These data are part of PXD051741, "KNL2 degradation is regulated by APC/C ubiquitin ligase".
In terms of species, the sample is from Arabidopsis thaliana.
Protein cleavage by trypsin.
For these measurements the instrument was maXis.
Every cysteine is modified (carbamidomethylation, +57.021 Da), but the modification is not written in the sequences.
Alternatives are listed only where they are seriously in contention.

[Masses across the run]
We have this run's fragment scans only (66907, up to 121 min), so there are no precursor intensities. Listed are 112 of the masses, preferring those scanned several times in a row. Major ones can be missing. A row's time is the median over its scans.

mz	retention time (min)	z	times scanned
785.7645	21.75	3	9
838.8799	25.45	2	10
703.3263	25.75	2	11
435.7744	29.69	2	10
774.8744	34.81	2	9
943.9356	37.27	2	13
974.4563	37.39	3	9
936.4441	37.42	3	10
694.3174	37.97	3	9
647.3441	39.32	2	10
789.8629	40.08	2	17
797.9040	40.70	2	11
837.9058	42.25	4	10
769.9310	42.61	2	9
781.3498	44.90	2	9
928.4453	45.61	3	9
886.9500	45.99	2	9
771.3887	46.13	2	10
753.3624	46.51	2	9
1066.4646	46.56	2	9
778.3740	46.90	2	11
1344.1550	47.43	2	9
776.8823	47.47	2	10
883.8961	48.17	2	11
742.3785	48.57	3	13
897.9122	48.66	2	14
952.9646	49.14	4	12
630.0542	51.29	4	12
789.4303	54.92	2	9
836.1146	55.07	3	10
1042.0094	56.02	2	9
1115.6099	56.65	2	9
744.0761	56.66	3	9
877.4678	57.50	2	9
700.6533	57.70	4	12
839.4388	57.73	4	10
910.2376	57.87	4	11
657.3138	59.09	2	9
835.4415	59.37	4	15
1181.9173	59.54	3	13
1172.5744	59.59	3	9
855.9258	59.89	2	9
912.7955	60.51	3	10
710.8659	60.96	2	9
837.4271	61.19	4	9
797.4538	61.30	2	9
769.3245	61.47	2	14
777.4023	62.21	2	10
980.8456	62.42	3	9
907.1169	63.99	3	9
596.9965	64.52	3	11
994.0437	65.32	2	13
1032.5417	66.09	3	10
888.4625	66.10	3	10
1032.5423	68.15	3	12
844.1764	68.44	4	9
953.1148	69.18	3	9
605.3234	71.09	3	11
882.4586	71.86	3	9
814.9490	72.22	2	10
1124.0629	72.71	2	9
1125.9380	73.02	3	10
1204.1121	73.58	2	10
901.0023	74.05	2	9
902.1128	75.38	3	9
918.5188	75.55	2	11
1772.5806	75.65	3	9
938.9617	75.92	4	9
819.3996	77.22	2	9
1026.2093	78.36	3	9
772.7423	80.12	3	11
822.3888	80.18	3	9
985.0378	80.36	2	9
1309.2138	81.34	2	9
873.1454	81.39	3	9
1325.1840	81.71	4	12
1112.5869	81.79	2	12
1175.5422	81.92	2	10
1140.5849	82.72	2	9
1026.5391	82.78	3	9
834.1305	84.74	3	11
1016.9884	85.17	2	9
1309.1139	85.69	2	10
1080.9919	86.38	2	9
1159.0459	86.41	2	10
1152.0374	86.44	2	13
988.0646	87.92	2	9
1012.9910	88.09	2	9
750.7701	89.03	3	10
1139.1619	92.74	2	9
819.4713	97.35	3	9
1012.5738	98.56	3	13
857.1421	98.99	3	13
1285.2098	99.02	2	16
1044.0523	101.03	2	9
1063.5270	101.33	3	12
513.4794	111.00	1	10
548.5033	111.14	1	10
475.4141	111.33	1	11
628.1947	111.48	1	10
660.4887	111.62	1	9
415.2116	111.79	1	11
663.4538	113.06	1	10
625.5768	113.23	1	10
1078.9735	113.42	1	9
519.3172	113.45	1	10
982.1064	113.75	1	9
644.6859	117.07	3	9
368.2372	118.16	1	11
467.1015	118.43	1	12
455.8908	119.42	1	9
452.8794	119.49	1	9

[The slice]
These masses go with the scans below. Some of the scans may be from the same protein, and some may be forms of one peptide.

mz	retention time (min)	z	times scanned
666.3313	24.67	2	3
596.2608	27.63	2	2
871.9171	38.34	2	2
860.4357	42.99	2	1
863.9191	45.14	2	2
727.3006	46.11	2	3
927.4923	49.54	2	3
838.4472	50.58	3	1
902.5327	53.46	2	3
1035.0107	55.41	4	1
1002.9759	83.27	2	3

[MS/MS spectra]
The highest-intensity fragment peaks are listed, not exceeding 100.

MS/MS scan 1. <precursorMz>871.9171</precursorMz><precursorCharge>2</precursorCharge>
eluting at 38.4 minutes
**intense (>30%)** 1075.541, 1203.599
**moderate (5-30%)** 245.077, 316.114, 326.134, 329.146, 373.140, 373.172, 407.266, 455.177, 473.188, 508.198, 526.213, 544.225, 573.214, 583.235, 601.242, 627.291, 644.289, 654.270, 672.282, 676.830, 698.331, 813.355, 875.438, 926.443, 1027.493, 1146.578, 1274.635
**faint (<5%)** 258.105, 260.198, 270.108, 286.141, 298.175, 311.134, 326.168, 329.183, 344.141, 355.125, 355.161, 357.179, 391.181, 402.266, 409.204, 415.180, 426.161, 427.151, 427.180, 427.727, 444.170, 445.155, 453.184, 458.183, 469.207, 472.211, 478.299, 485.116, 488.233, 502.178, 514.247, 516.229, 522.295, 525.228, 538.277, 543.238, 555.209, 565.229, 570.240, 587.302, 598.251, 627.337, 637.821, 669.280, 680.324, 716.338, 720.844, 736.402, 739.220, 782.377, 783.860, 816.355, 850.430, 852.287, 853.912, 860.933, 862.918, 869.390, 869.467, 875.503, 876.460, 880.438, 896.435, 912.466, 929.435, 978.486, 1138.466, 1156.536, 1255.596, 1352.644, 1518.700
Identified fragments:
* 627.291 = y6
* 698.331 = y7 +A
* 813.355 = y8 +D
* 926.443 = y9 +I
* 1027.493 = y10 +T
* 514.247 = y10(2+)
* 1156.536 = y11 +E
* 1255.596 = y12 +V
* 1352.644 = y13 +P
* 676.830 = y13(2+)
* 391.181 = b4
* 488.233 = b5 +P
* 587.302 = b6 +V
* 716.338 = b7 +E
* 286.141 = b3-18
* 373.172 = b4-18
* 912.466 = b9-18
* 862.918 = prec-18(2+)
Match: TTTSPVETIDAPVM(+15.99)GAH (prob. 0.98)
Source protein: La-related protein 1A (LARP1A, Q940X9)

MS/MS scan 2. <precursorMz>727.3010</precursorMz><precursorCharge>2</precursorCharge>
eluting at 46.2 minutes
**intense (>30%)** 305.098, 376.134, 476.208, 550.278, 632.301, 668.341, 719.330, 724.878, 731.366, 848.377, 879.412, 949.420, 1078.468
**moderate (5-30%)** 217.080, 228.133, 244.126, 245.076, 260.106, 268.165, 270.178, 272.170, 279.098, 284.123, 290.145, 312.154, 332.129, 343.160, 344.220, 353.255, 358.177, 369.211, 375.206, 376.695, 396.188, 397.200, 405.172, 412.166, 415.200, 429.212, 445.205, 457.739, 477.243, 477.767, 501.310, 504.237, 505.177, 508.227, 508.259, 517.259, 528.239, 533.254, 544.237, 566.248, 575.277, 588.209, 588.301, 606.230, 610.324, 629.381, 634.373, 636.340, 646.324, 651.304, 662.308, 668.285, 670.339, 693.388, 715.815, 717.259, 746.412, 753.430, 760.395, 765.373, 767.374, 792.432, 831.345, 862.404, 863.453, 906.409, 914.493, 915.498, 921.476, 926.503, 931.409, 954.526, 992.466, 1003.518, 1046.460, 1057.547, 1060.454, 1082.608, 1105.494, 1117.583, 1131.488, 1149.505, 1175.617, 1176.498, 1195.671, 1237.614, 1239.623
Identified fragments:
* 290.145 = y2 +DR
* 405.172 = y3 +D
* 476.208 = y4 +A
* 575.277 = y5 +V
* 662.308 = y6 +S
* 719.330 = y7 +G
* 848.377 = y8 +E
* 949.420 = y9 +T
* 1078.468 = y10 +E
* 1149.505 = y11 +A
* 305.098 = b2 +(+42.01)-MM
* 376.134 = b3 +A
* 505.177 = b4 +E
* 606.230 = b5 +T
* 831.345 = y8-17
* 931.409 = y9-18
* 1060.454 = y10-18
* 1131.488 = y11-18
* 566.248 = y11-18(2+)
* 588.209 = b5-18
* 717.259 = b6-18
* 244.126 = int GSV
* 332.129 = int MAE
Match: (+42.01)-MMAETEGSVADDR (prob. 0.99)
Source protein: La-related protein 1A (LARP1A, Q940X9)

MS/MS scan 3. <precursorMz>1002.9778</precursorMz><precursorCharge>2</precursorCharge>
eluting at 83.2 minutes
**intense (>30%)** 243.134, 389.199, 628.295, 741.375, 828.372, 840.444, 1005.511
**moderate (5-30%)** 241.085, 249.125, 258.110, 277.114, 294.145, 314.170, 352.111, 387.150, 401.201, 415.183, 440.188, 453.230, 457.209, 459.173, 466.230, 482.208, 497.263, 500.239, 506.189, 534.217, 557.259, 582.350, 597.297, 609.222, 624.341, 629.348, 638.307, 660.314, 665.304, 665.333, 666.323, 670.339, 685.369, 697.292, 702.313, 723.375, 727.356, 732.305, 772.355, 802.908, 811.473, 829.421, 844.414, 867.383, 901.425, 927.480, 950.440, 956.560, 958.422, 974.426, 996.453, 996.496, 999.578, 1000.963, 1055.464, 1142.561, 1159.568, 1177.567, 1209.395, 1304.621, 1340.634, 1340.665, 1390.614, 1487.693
Identified fragments:
* 389.199 = y3 +QEL
* 665.304 = y5 +FE
* 828.372 = y6 +Y
* 1390.614 = y11
* 243.134 = b2 +EL
* 314.170 = b3 +A
* 401.201 = b4 +S
* 844.414 = b8
* 901.425 = b9 +G
* 1177.567 = b11 +LY
* 1340.634 = b12 +Y
* 1487.693 = b13 +F
* 500.239 = y4-18
* 974.426 = y7-17
* 996.496 = b10-18
* 1159.568 = b11-18
* 387.150 = int EQE
* 534.217 = int FEQE
Match: ELASTINDGLYYFEQEL (prob. 0.99)
Source protein: La-related protein 1A (LARP1A, Q940X9)

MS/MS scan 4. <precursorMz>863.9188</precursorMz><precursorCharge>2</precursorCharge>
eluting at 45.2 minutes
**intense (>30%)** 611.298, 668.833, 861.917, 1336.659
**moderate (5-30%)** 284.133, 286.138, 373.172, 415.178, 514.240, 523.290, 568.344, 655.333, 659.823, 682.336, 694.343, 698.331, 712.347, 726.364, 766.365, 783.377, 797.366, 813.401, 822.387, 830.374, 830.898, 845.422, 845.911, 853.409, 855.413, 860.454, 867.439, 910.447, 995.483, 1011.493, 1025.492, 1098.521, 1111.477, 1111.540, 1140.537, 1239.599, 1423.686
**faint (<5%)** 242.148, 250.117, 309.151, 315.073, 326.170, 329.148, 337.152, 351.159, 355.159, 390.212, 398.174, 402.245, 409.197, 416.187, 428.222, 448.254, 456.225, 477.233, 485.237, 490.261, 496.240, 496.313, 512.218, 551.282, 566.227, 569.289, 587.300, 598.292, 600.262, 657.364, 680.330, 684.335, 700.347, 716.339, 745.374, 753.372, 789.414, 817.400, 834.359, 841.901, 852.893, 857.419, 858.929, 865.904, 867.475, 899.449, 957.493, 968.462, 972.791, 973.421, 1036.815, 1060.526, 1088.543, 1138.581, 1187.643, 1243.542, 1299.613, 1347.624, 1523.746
Compared with scan 1, this peptide measures about 16.00 Da lighter. Shared peaks include that scan's b6 and b7. Moved by the same mass: scan 1's y6 to 611.298, y7 to 682.336, y8 to 797.366, y9 to 910.447, y10 to 1011.493.
Identified fragments:
* 284.133 = y3 +GAH
* 415.178 = y4 +M
* 514.240 = y5 +V
* 611.298 = y6 +P
* 682.336 = y7 +A
* 797.366 = y8 +D
* 910.447 = y9 +I
* 1011.493 = y10 +T
* 1140.537 = y11 +E
* 1239.599 = y12 +V
* 1336.659 = y13 +P
* 668.833 = y13(2+)
* 1423.686 = y14 +S
* 712.347 = y14(2+)
* 813.401 = y16(2+) +TT
* 587.300 = b6
* 716.339 = b7 +E
* 817.400 = b8 +T
* 659.823 = y13-18(2+)
* 286.138 = b3-18
* 373.172 = b4-18
* 569.289 = b6-18
* 698.331 = b7-18
* 1098.521 = b11-18
* 855.413 = prec-17(2+)
* 326.170 = int PVE
* 456.225 = int PVMGA
* 655.333 = int PVETID
Match: TTTSPVETIDAPVMGAH (prob. 0.99)
Source protein: La-related protein 1A (LARP1A, Q940X9)

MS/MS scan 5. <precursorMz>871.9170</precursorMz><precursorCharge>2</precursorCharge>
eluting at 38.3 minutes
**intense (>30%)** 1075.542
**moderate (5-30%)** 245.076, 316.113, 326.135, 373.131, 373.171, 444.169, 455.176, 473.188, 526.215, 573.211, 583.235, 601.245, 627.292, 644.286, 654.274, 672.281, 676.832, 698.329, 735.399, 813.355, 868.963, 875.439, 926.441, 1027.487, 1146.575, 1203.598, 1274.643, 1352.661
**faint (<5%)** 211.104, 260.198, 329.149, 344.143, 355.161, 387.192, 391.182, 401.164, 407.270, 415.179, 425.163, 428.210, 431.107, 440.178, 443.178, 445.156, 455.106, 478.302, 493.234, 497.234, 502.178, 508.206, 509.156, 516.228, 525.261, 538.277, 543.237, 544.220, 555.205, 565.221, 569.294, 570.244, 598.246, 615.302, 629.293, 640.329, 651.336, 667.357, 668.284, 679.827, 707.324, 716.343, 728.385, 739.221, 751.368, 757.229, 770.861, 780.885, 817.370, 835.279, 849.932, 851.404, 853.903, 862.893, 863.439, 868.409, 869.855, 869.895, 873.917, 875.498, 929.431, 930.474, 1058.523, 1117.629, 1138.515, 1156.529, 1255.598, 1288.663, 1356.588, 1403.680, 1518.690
The same precursor as scan 1 and at about the same time. Recurring here: scan 1's y7, y8, y9, y10, y11, y12, y13 and y13(2+).
Identified fragments:
* 627.292 = y6
* 698.329 = y7 +A
* 813.355 = y8 +D
* 926.441 = y9 +I
* 1027.487 = y10 +T
* 1156.529 = y11 +E
* 1255.598 = y12 +V
* 1352.661 = y13 +P
* 676.832 = y13(2+)
* 391.182 = b4
* 716.343 = b7 +PVE
* 930.474 = b9 +TI
* 1138.515 = y11-18
* 373.171 = b4-18
* 569.294 = b6-18
Match: TTTSPVETIDAPVM(+15.99)GAH (prob. 0.98)
Source protein: La-related protein 1A (LARP1A, Q940X9)

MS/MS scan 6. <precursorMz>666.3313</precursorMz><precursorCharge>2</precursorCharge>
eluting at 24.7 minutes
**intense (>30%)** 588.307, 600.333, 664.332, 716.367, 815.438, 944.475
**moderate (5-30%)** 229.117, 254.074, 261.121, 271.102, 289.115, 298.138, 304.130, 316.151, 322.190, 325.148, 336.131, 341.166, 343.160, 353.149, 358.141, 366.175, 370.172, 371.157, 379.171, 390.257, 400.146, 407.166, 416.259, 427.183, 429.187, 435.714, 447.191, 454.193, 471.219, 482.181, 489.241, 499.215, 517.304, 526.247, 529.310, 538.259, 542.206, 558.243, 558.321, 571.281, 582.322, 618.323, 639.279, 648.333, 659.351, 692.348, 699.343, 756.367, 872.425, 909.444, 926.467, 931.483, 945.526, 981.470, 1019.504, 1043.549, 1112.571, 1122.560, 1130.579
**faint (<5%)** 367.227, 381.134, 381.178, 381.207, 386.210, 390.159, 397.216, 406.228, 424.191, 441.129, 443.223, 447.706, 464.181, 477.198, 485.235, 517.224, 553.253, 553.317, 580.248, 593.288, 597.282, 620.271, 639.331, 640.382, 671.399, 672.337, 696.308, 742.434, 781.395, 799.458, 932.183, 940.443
Identified fragments:
* 416.259 = y3 +QIR
* 588.307 = y5 +GD
* 716.367 = y6 +Q
* 815.438 = y7 +V
* 944.475 = y8 +E
* 1043.549 = y9 +V
* 1130.579 = y10 +S
* 289.115 = b3 +SNS
* 517.224 = b5 +VE
* 571.281 = y5-17
* 699.343 = y6-17
* 926.467 = y8-18
* 1112.571 = y10-18
* 271.102 = b3-18
* 370.172 = b4-18
* 371.157 = b4-17
* 499.215 = b5-18
* 261.121 = a3
* 229.117 = int VE
* 298.138 = int SVE-18
* 316.151 = int SVE
Match: SNSVEVQGDQIR (prob. 0.99)
Source protein: La-related protein 1A (LARP1A, Q940X9)

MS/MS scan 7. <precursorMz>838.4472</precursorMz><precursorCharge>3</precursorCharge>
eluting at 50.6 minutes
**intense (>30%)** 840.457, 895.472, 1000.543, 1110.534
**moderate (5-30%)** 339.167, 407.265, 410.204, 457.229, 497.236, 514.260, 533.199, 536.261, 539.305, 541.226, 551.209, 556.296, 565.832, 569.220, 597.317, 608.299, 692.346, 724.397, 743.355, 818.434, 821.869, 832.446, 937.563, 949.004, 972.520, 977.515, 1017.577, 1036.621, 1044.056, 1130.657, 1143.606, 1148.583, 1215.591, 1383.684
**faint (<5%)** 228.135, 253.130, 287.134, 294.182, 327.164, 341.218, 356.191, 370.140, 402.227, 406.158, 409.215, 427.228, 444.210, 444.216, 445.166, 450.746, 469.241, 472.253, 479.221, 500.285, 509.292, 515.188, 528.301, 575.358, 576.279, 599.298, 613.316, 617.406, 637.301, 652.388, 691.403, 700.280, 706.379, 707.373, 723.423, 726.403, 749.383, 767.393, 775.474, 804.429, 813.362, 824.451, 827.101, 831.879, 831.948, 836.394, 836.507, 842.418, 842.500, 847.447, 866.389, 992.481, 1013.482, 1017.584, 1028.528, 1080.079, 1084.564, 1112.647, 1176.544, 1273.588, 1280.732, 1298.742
Identified fragments:
* 253.130 = y2 +PH
* 536.261 = y4 +PW
* 818.434 = y7 +PGK
* 1215.591 = y11
* 608.299 = y11(2+)
* 1383.684 = y13 +PA
* 692.346 = y13(2+)
* 895.472 = y17(2+)
* 1000.543 = y19(2+) +PL
* 1044.056 = y20(2+) +S
* 1143.606 = y22(2+) +QA
* 228.135 = b2 +QV
* 356.191 = b3 +Q
* 427.228 = b4 +A
* 514.260 = b5 +S
* 724.397 = b7 +PL
* 1017.577 = b10 +PPV
* 1130.657 = b11 +L
* 1298.742 = b13 +PA
* 599.298 = y11-18(2+)
* 339.167 = b3-17
* 409.215 = b4-18
* 410.204 = b4-17
* 497.236 = b5-17
* 706.379 = b7-18
* 707.373 = b7-17
* 804.429 = b8-17
* 1112.647 = b11-18
* 1280.732 = b13-18
* 832.446 = prec-18(3+)
* 287.134 = int QAS
* 294.182 = int PPV
* 407.265 = int LPPV
* 575.358 = int PPVLPA
* 617.406 = int PLPPVL
Match: QVQASPLPPVLPAPQGDPGKPWPH (prob. 0.90)
Source protein: La-related protein 1A (LARP1A, Q940X9)

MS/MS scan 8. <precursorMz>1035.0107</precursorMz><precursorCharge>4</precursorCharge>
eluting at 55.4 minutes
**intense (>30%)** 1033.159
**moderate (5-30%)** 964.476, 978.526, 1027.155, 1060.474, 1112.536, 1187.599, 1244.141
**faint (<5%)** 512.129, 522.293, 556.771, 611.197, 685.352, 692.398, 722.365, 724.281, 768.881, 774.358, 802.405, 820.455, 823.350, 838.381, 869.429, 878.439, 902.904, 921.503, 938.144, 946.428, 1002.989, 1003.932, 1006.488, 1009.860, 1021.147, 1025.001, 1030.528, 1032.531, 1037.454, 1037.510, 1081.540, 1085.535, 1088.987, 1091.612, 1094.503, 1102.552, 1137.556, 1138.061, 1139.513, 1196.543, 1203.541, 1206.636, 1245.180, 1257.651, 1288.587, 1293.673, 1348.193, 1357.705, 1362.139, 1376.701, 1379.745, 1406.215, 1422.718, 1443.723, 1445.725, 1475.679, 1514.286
Identified fragments: none made
Match: no reliable match

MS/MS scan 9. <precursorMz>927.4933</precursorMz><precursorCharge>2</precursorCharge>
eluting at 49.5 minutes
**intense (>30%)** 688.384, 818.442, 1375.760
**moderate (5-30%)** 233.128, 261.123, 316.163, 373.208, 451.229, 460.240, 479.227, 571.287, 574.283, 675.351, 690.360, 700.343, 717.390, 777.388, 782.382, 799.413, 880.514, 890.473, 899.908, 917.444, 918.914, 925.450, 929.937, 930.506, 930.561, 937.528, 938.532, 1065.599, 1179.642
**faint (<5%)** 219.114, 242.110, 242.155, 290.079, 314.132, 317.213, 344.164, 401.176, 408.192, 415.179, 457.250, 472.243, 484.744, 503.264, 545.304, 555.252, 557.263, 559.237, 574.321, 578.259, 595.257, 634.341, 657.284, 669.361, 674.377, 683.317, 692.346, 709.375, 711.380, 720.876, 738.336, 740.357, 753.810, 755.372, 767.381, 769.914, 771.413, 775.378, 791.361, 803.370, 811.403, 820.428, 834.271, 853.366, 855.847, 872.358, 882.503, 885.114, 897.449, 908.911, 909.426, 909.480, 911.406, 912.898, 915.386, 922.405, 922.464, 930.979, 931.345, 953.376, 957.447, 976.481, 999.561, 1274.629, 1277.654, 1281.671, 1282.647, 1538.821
Identified fragments:
* 373.208 = y3 +PEK
* 460.240 = y4 +S
* 880.514 = y8
* 937.528 = y9 +G
* 1065.599 = y10 +Q
* 1179.642 = y11 +N
* 1375.760 = y13 +PV
* 688.384 = y13(2+)
* 1538.821 = y14 +Y
* 769.914 = y14(2+)
* 818.442 = y15(2+) +P
* 219.114 = b2 +FA
* 316.163 = b3 +P
* 479.227 = b4 +Y
* 675.351 = b6 +PV
* 917.444 = b8 +NQ
* 1281.671 = b12
* 957.447 = b9-17
* 233.128 = int PY-28
* 261.123 = int PY
* 571.287 = int PYPVN
Match: FAPYPVNQGPPILSPEK (prob. 0.99)
Source protein: La-related protein 1A (LARP1A, Q940X9)

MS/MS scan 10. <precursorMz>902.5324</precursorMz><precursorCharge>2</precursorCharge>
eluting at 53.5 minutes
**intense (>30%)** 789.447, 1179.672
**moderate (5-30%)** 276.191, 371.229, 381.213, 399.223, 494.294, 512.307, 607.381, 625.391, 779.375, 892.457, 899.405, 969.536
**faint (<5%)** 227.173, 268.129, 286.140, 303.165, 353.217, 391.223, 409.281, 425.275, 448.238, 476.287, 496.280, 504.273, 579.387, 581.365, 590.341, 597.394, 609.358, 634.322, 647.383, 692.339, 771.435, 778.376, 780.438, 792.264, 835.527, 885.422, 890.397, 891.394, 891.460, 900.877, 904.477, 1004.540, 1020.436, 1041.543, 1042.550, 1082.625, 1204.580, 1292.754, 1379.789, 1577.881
Identified fragments:
* 504.273 = y5
* 771.435 = y8 +PAV
* 969.536 = y10 +PT
* 1082.625 = y11 +I
* 1179.672 = y12 +P
* 590.341 = y12(2+)
* 1292.754 = y13 +I
* 1379.789 = y14 +S
* 1577.881 = y16 +PT
* 789.447 = y16(2+)
* 227.173 = b2 +II
* 425.275 = b4 +PT
* 512.307 = b5 +S
* 625.391 = b6 +I
* 835.527 = b8 +PI
* 780.438 = y16-18(2+)
* 494.294 = b5-18
* 607.381 = b6-18
* 597.394 = a6
* 268.129 = int PTS-18
* 286.140 = int PTS
* 399.223 = int IPTS
* 609.358 = int PTSIPI
Match: IIPTSIPIPTPAVTGQAK (prob. 0.90)
Source protein: a variant or close relative of La-related protein 1A (LARP1A, Q940X9)

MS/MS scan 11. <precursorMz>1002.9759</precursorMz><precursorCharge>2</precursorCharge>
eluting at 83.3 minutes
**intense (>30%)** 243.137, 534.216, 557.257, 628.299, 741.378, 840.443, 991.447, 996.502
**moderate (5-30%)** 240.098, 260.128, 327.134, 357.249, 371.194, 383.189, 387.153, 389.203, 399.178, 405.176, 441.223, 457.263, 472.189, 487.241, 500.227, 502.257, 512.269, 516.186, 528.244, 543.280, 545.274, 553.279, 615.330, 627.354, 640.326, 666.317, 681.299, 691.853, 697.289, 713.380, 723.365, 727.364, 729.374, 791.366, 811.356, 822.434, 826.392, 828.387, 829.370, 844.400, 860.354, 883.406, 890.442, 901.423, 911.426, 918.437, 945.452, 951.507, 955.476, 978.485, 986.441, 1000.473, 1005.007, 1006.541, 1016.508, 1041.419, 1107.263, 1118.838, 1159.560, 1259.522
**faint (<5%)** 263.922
Same precursor as scan 3 and at about the same time. Recurring here: that scan's b2, b8, b9, y3 and y6.
Identified fragments:
* 389.203 = y3 +QEL
* 828.387 = y6 +YFE
* 991.447 = y7 +Y
* 243.137 = b2 +EL
* 502.257 = b5 +AST
* 615.330 = b6 +I
* 729.374 = b7 +N
* 844.400 = b8 +D
* 901.423 = b9 +G
* 371.194 = y3-18
* 500.227 = y4-18
* 811.356 = y6-17
* 1259.522 = y10-17
* 383.189 = b4-18
* 826.392 = b8-18
* 883.406 = b9-18
* 996.502 = b10-18
* 1159.560 = b11-18
* 387.153 = int EQE
* 405.176 = int FEQ
* 534.216 = int FEQE
Match: ELASTINDGLYYFEQEL (prob. 0.99)
Source protein: La-related protein 1A (LARP1A, Q940X9)

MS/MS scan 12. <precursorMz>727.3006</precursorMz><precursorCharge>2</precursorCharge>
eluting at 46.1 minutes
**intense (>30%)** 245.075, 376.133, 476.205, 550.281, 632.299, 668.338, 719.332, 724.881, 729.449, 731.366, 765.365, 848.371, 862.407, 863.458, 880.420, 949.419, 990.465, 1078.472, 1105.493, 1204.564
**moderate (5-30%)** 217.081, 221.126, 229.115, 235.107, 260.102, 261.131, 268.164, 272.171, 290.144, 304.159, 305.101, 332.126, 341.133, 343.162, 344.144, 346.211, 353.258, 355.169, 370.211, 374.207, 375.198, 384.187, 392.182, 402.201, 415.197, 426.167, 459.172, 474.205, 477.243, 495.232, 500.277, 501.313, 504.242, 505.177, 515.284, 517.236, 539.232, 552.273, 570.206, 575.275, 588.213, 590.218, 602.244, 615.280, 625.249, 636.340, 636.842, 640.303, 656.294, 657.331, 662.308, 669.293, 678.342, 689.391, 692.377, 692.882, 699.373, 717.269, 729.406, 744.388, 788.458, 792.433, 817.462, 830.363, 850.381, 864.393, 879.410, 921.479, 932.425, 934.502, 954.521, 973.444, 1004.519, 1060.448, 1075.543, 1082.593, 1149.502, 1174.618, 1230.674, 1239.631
The same precursor as scan 2 and at about the same time. The peaks in common include scan 2's y4, y5, y6, y7, y8, y9, y10 and y11.
Identified fragments:
* 290.144 = y2 +DR
* 476.205 = y4 +AD
* 575.275 = y5 +V
* 662.308 = y6 +S
* 719.332 = y7 +G
* 848.371 = y8 +E
* 949.419 = y9 +T
* 1078.472 = y10 +E
* 1149.502 = y11 +A
* 305.101 = b2 +(+42.01)-MM
* 376.133 = b3 +A
* 505.177 = b4 +E
* 830.363 = y8-18
* 1060.448 = y10-18
* 588.213 = b5-18
* 717.269 = b6-18
* 332.126 = int MAE
Match: (+42.01)-MMAETEGSVADDR (prob. 0.99)
Source protein: La-related protein 1A (LARP1A, Q940X9)

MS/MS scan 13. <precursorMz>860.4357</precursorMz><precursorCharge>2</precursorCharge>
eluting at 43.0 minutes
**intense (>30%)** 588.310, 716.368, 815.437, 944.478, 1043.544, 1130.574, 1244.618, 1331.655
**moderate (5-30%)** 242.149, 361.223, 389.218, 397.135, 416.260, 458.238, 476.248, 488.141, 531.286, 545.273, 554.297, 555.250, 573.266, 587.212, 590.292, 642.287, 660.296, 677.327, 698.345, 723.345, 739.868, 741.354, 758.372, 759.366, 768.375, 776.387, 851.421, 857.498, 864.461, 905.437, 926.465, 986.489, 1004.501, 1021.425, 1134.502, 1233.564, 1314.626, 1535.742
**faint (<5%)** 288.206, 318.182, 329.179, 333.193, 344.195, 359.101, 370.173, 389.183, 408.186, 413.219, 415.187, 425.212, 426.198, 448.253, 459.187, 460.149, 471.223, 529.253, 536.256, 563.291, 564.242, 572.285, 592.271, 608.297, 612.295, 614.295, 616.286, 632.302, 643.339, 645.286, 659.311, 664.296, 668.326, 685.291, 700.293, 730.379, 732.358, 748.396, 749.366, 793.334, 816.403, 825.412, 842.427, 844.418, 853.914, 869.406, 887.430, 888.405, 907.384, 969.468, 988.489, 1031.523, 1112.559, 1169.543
Relative to scan 6, this peptide measures about 388.21 Da heavier. Recurring here: that scan's y3, y5, y6, y7, y8, y9 and y10. Shifted by that mass: scan 6's b3 to 677.327 (b7 here), b5 to 905.437 (b9 here).
Identified fragments:
* 288.206 = y2 +IR
* 416.260 = y3 +Q
* 531.286 = y4 +D
* 588.310 = y5 +G
* 716.368 = y6 +Q
* 815.437 = y7 +V
* 944.478 = y8 +E
* 1043.544 = y9 +V
* 1130.574 = y10 +S
* 1244.618 = y11 +N
* 1331.655 = y12 +S
* 739.868 = y13(2+) +F
* 1535.742 = y14 +G
* 768.375 = y14(2+)
* 242.149 = b3 +ALG
* 389.218 = b4 +F
* 476.248 = b5 +S
* 590.292 = b6 +N
* 677.327 = b7 +S
* 776.387 = b8 +V
* 905.437 = b9 +E
* 1004.501 = b10 +V
* 926.465 = y8-18
* 1112.559 = y10-18
* 614.295 = y11-17(2+)
* 1314.626 = y12-17
* 816.403 = y15-17(2+)
* 458.238 = b5-18
* 572.285 = b6-18
* 573.266 = b6-17
* 659.311 = b7-18
* 660.296 = b7-17
* 759.366 = b8-17
* 887.430 = b9-18
* 888.405 = b9-17
* 986.489 = b10-18
* 361.223 = a4
* 448.253 = a5
* 748.396 = a8
* 851.421 = prec-18(2+)
* 318.182 = int LGF
Match: ALGFSNSVEVQGDQIR (prob. 0.99)
Source protein: La-related protein 1A (LARP1A, Q940X9)

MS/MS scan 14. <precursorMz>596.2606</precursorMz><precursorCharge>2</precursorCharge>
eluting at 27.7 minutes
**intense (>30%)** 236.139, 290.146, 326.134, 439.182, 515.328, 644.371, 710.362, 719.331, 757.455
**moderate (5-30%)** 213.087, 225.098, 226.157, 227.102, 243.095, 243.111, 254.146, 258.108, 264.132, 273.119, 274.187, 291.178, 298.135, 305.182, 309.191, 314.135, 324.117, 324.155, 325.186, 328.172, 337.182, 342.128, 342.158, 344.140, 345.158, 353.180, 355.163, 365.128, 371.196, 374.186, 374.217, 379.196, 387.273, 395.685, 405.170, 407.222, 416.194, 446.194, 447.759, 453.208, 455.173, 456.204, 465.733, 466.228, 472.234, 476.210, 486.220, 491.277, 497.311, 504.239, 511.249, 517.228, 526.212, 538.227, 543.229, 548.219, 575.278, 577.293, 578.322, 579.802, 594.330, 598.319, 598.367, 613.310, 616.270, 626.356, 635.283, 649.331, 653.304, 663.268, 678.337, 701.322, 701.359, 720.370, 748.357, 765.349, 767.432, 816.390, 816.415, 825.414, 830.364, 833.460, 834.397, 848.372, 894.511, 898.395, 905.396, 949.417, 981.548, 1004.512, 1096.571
Relative to scan 12, this peptide measures about 262.08 Da lighter. The peaks in common include that scan's y2, y4, y5, y7, y8 and y9. Moved by the same mass: scan 12's b4 to 243.095 (b2 here).
Identified fragments:
* 290.146 = y2 +DR
* 405.170 = y3 +D
* 476.210 = y4 +A
* 575.278 = y5 +V
* 719.331 = y7 +GS
* 848.372 = y8 +E
* 949.417 = y9 +T
* 243.095 = b2 +(+42.01)-AE
* 344.140 = b3 +T
* 273.119 = y2-17
* 701.322 = y7-18
* 830.364 = y8-18
* 326.134 = b3-18
* 455.173 = b4-18
Match: (+42.01)-AETEGSVADDR (prob. 0.99)
Source protein: La-related protein 1A (LARP1A, Q940X9)
Probably mixed in: STGNLAACIASK [z=2] - y3 305.182, y6 649.331, y7 720.370, y10 1004.512

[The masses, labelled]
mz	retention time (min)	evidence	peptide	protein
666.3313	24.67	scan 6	SNSVEVQGDQIR	LARP1A
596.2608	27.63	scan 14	(+42.01)-AETEGSVADDR	LARP1A
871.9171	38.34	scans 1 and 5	TTTSPVETIDAPVM(+15.99)GAH	LARP1A
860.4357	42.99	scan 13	ALGFSNSVEVQGDQIR	LARP1A
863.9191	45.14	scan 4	TTTSPVETIDAPVMGAH	LARP1A
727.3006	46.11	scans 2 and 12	(+42.01)-MMAETEGSVADDR	LARP1A
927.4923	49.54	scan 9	FAPYPVNQGPPILSPEK	LARP1A
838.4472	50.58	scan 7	QVQASPLPPVLPAPQGDPGKPWPH	LARP1A
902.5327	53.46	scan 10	IIPTSIPIPTPAVTGQAK	a variant or close relative of LARP1A
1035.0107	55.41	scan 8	unknown	-
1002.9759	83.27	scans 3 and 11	ELASTINDGLYYFEQEL	LARP1A

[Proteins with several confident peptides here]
- Scans 1, 2, 3, 4, 5, 6, 7, 9, 10, 11, 12, 13 and 14: 9 peptides of La-related protein 1A (LARP1A, Q940X9) or of its close relatives.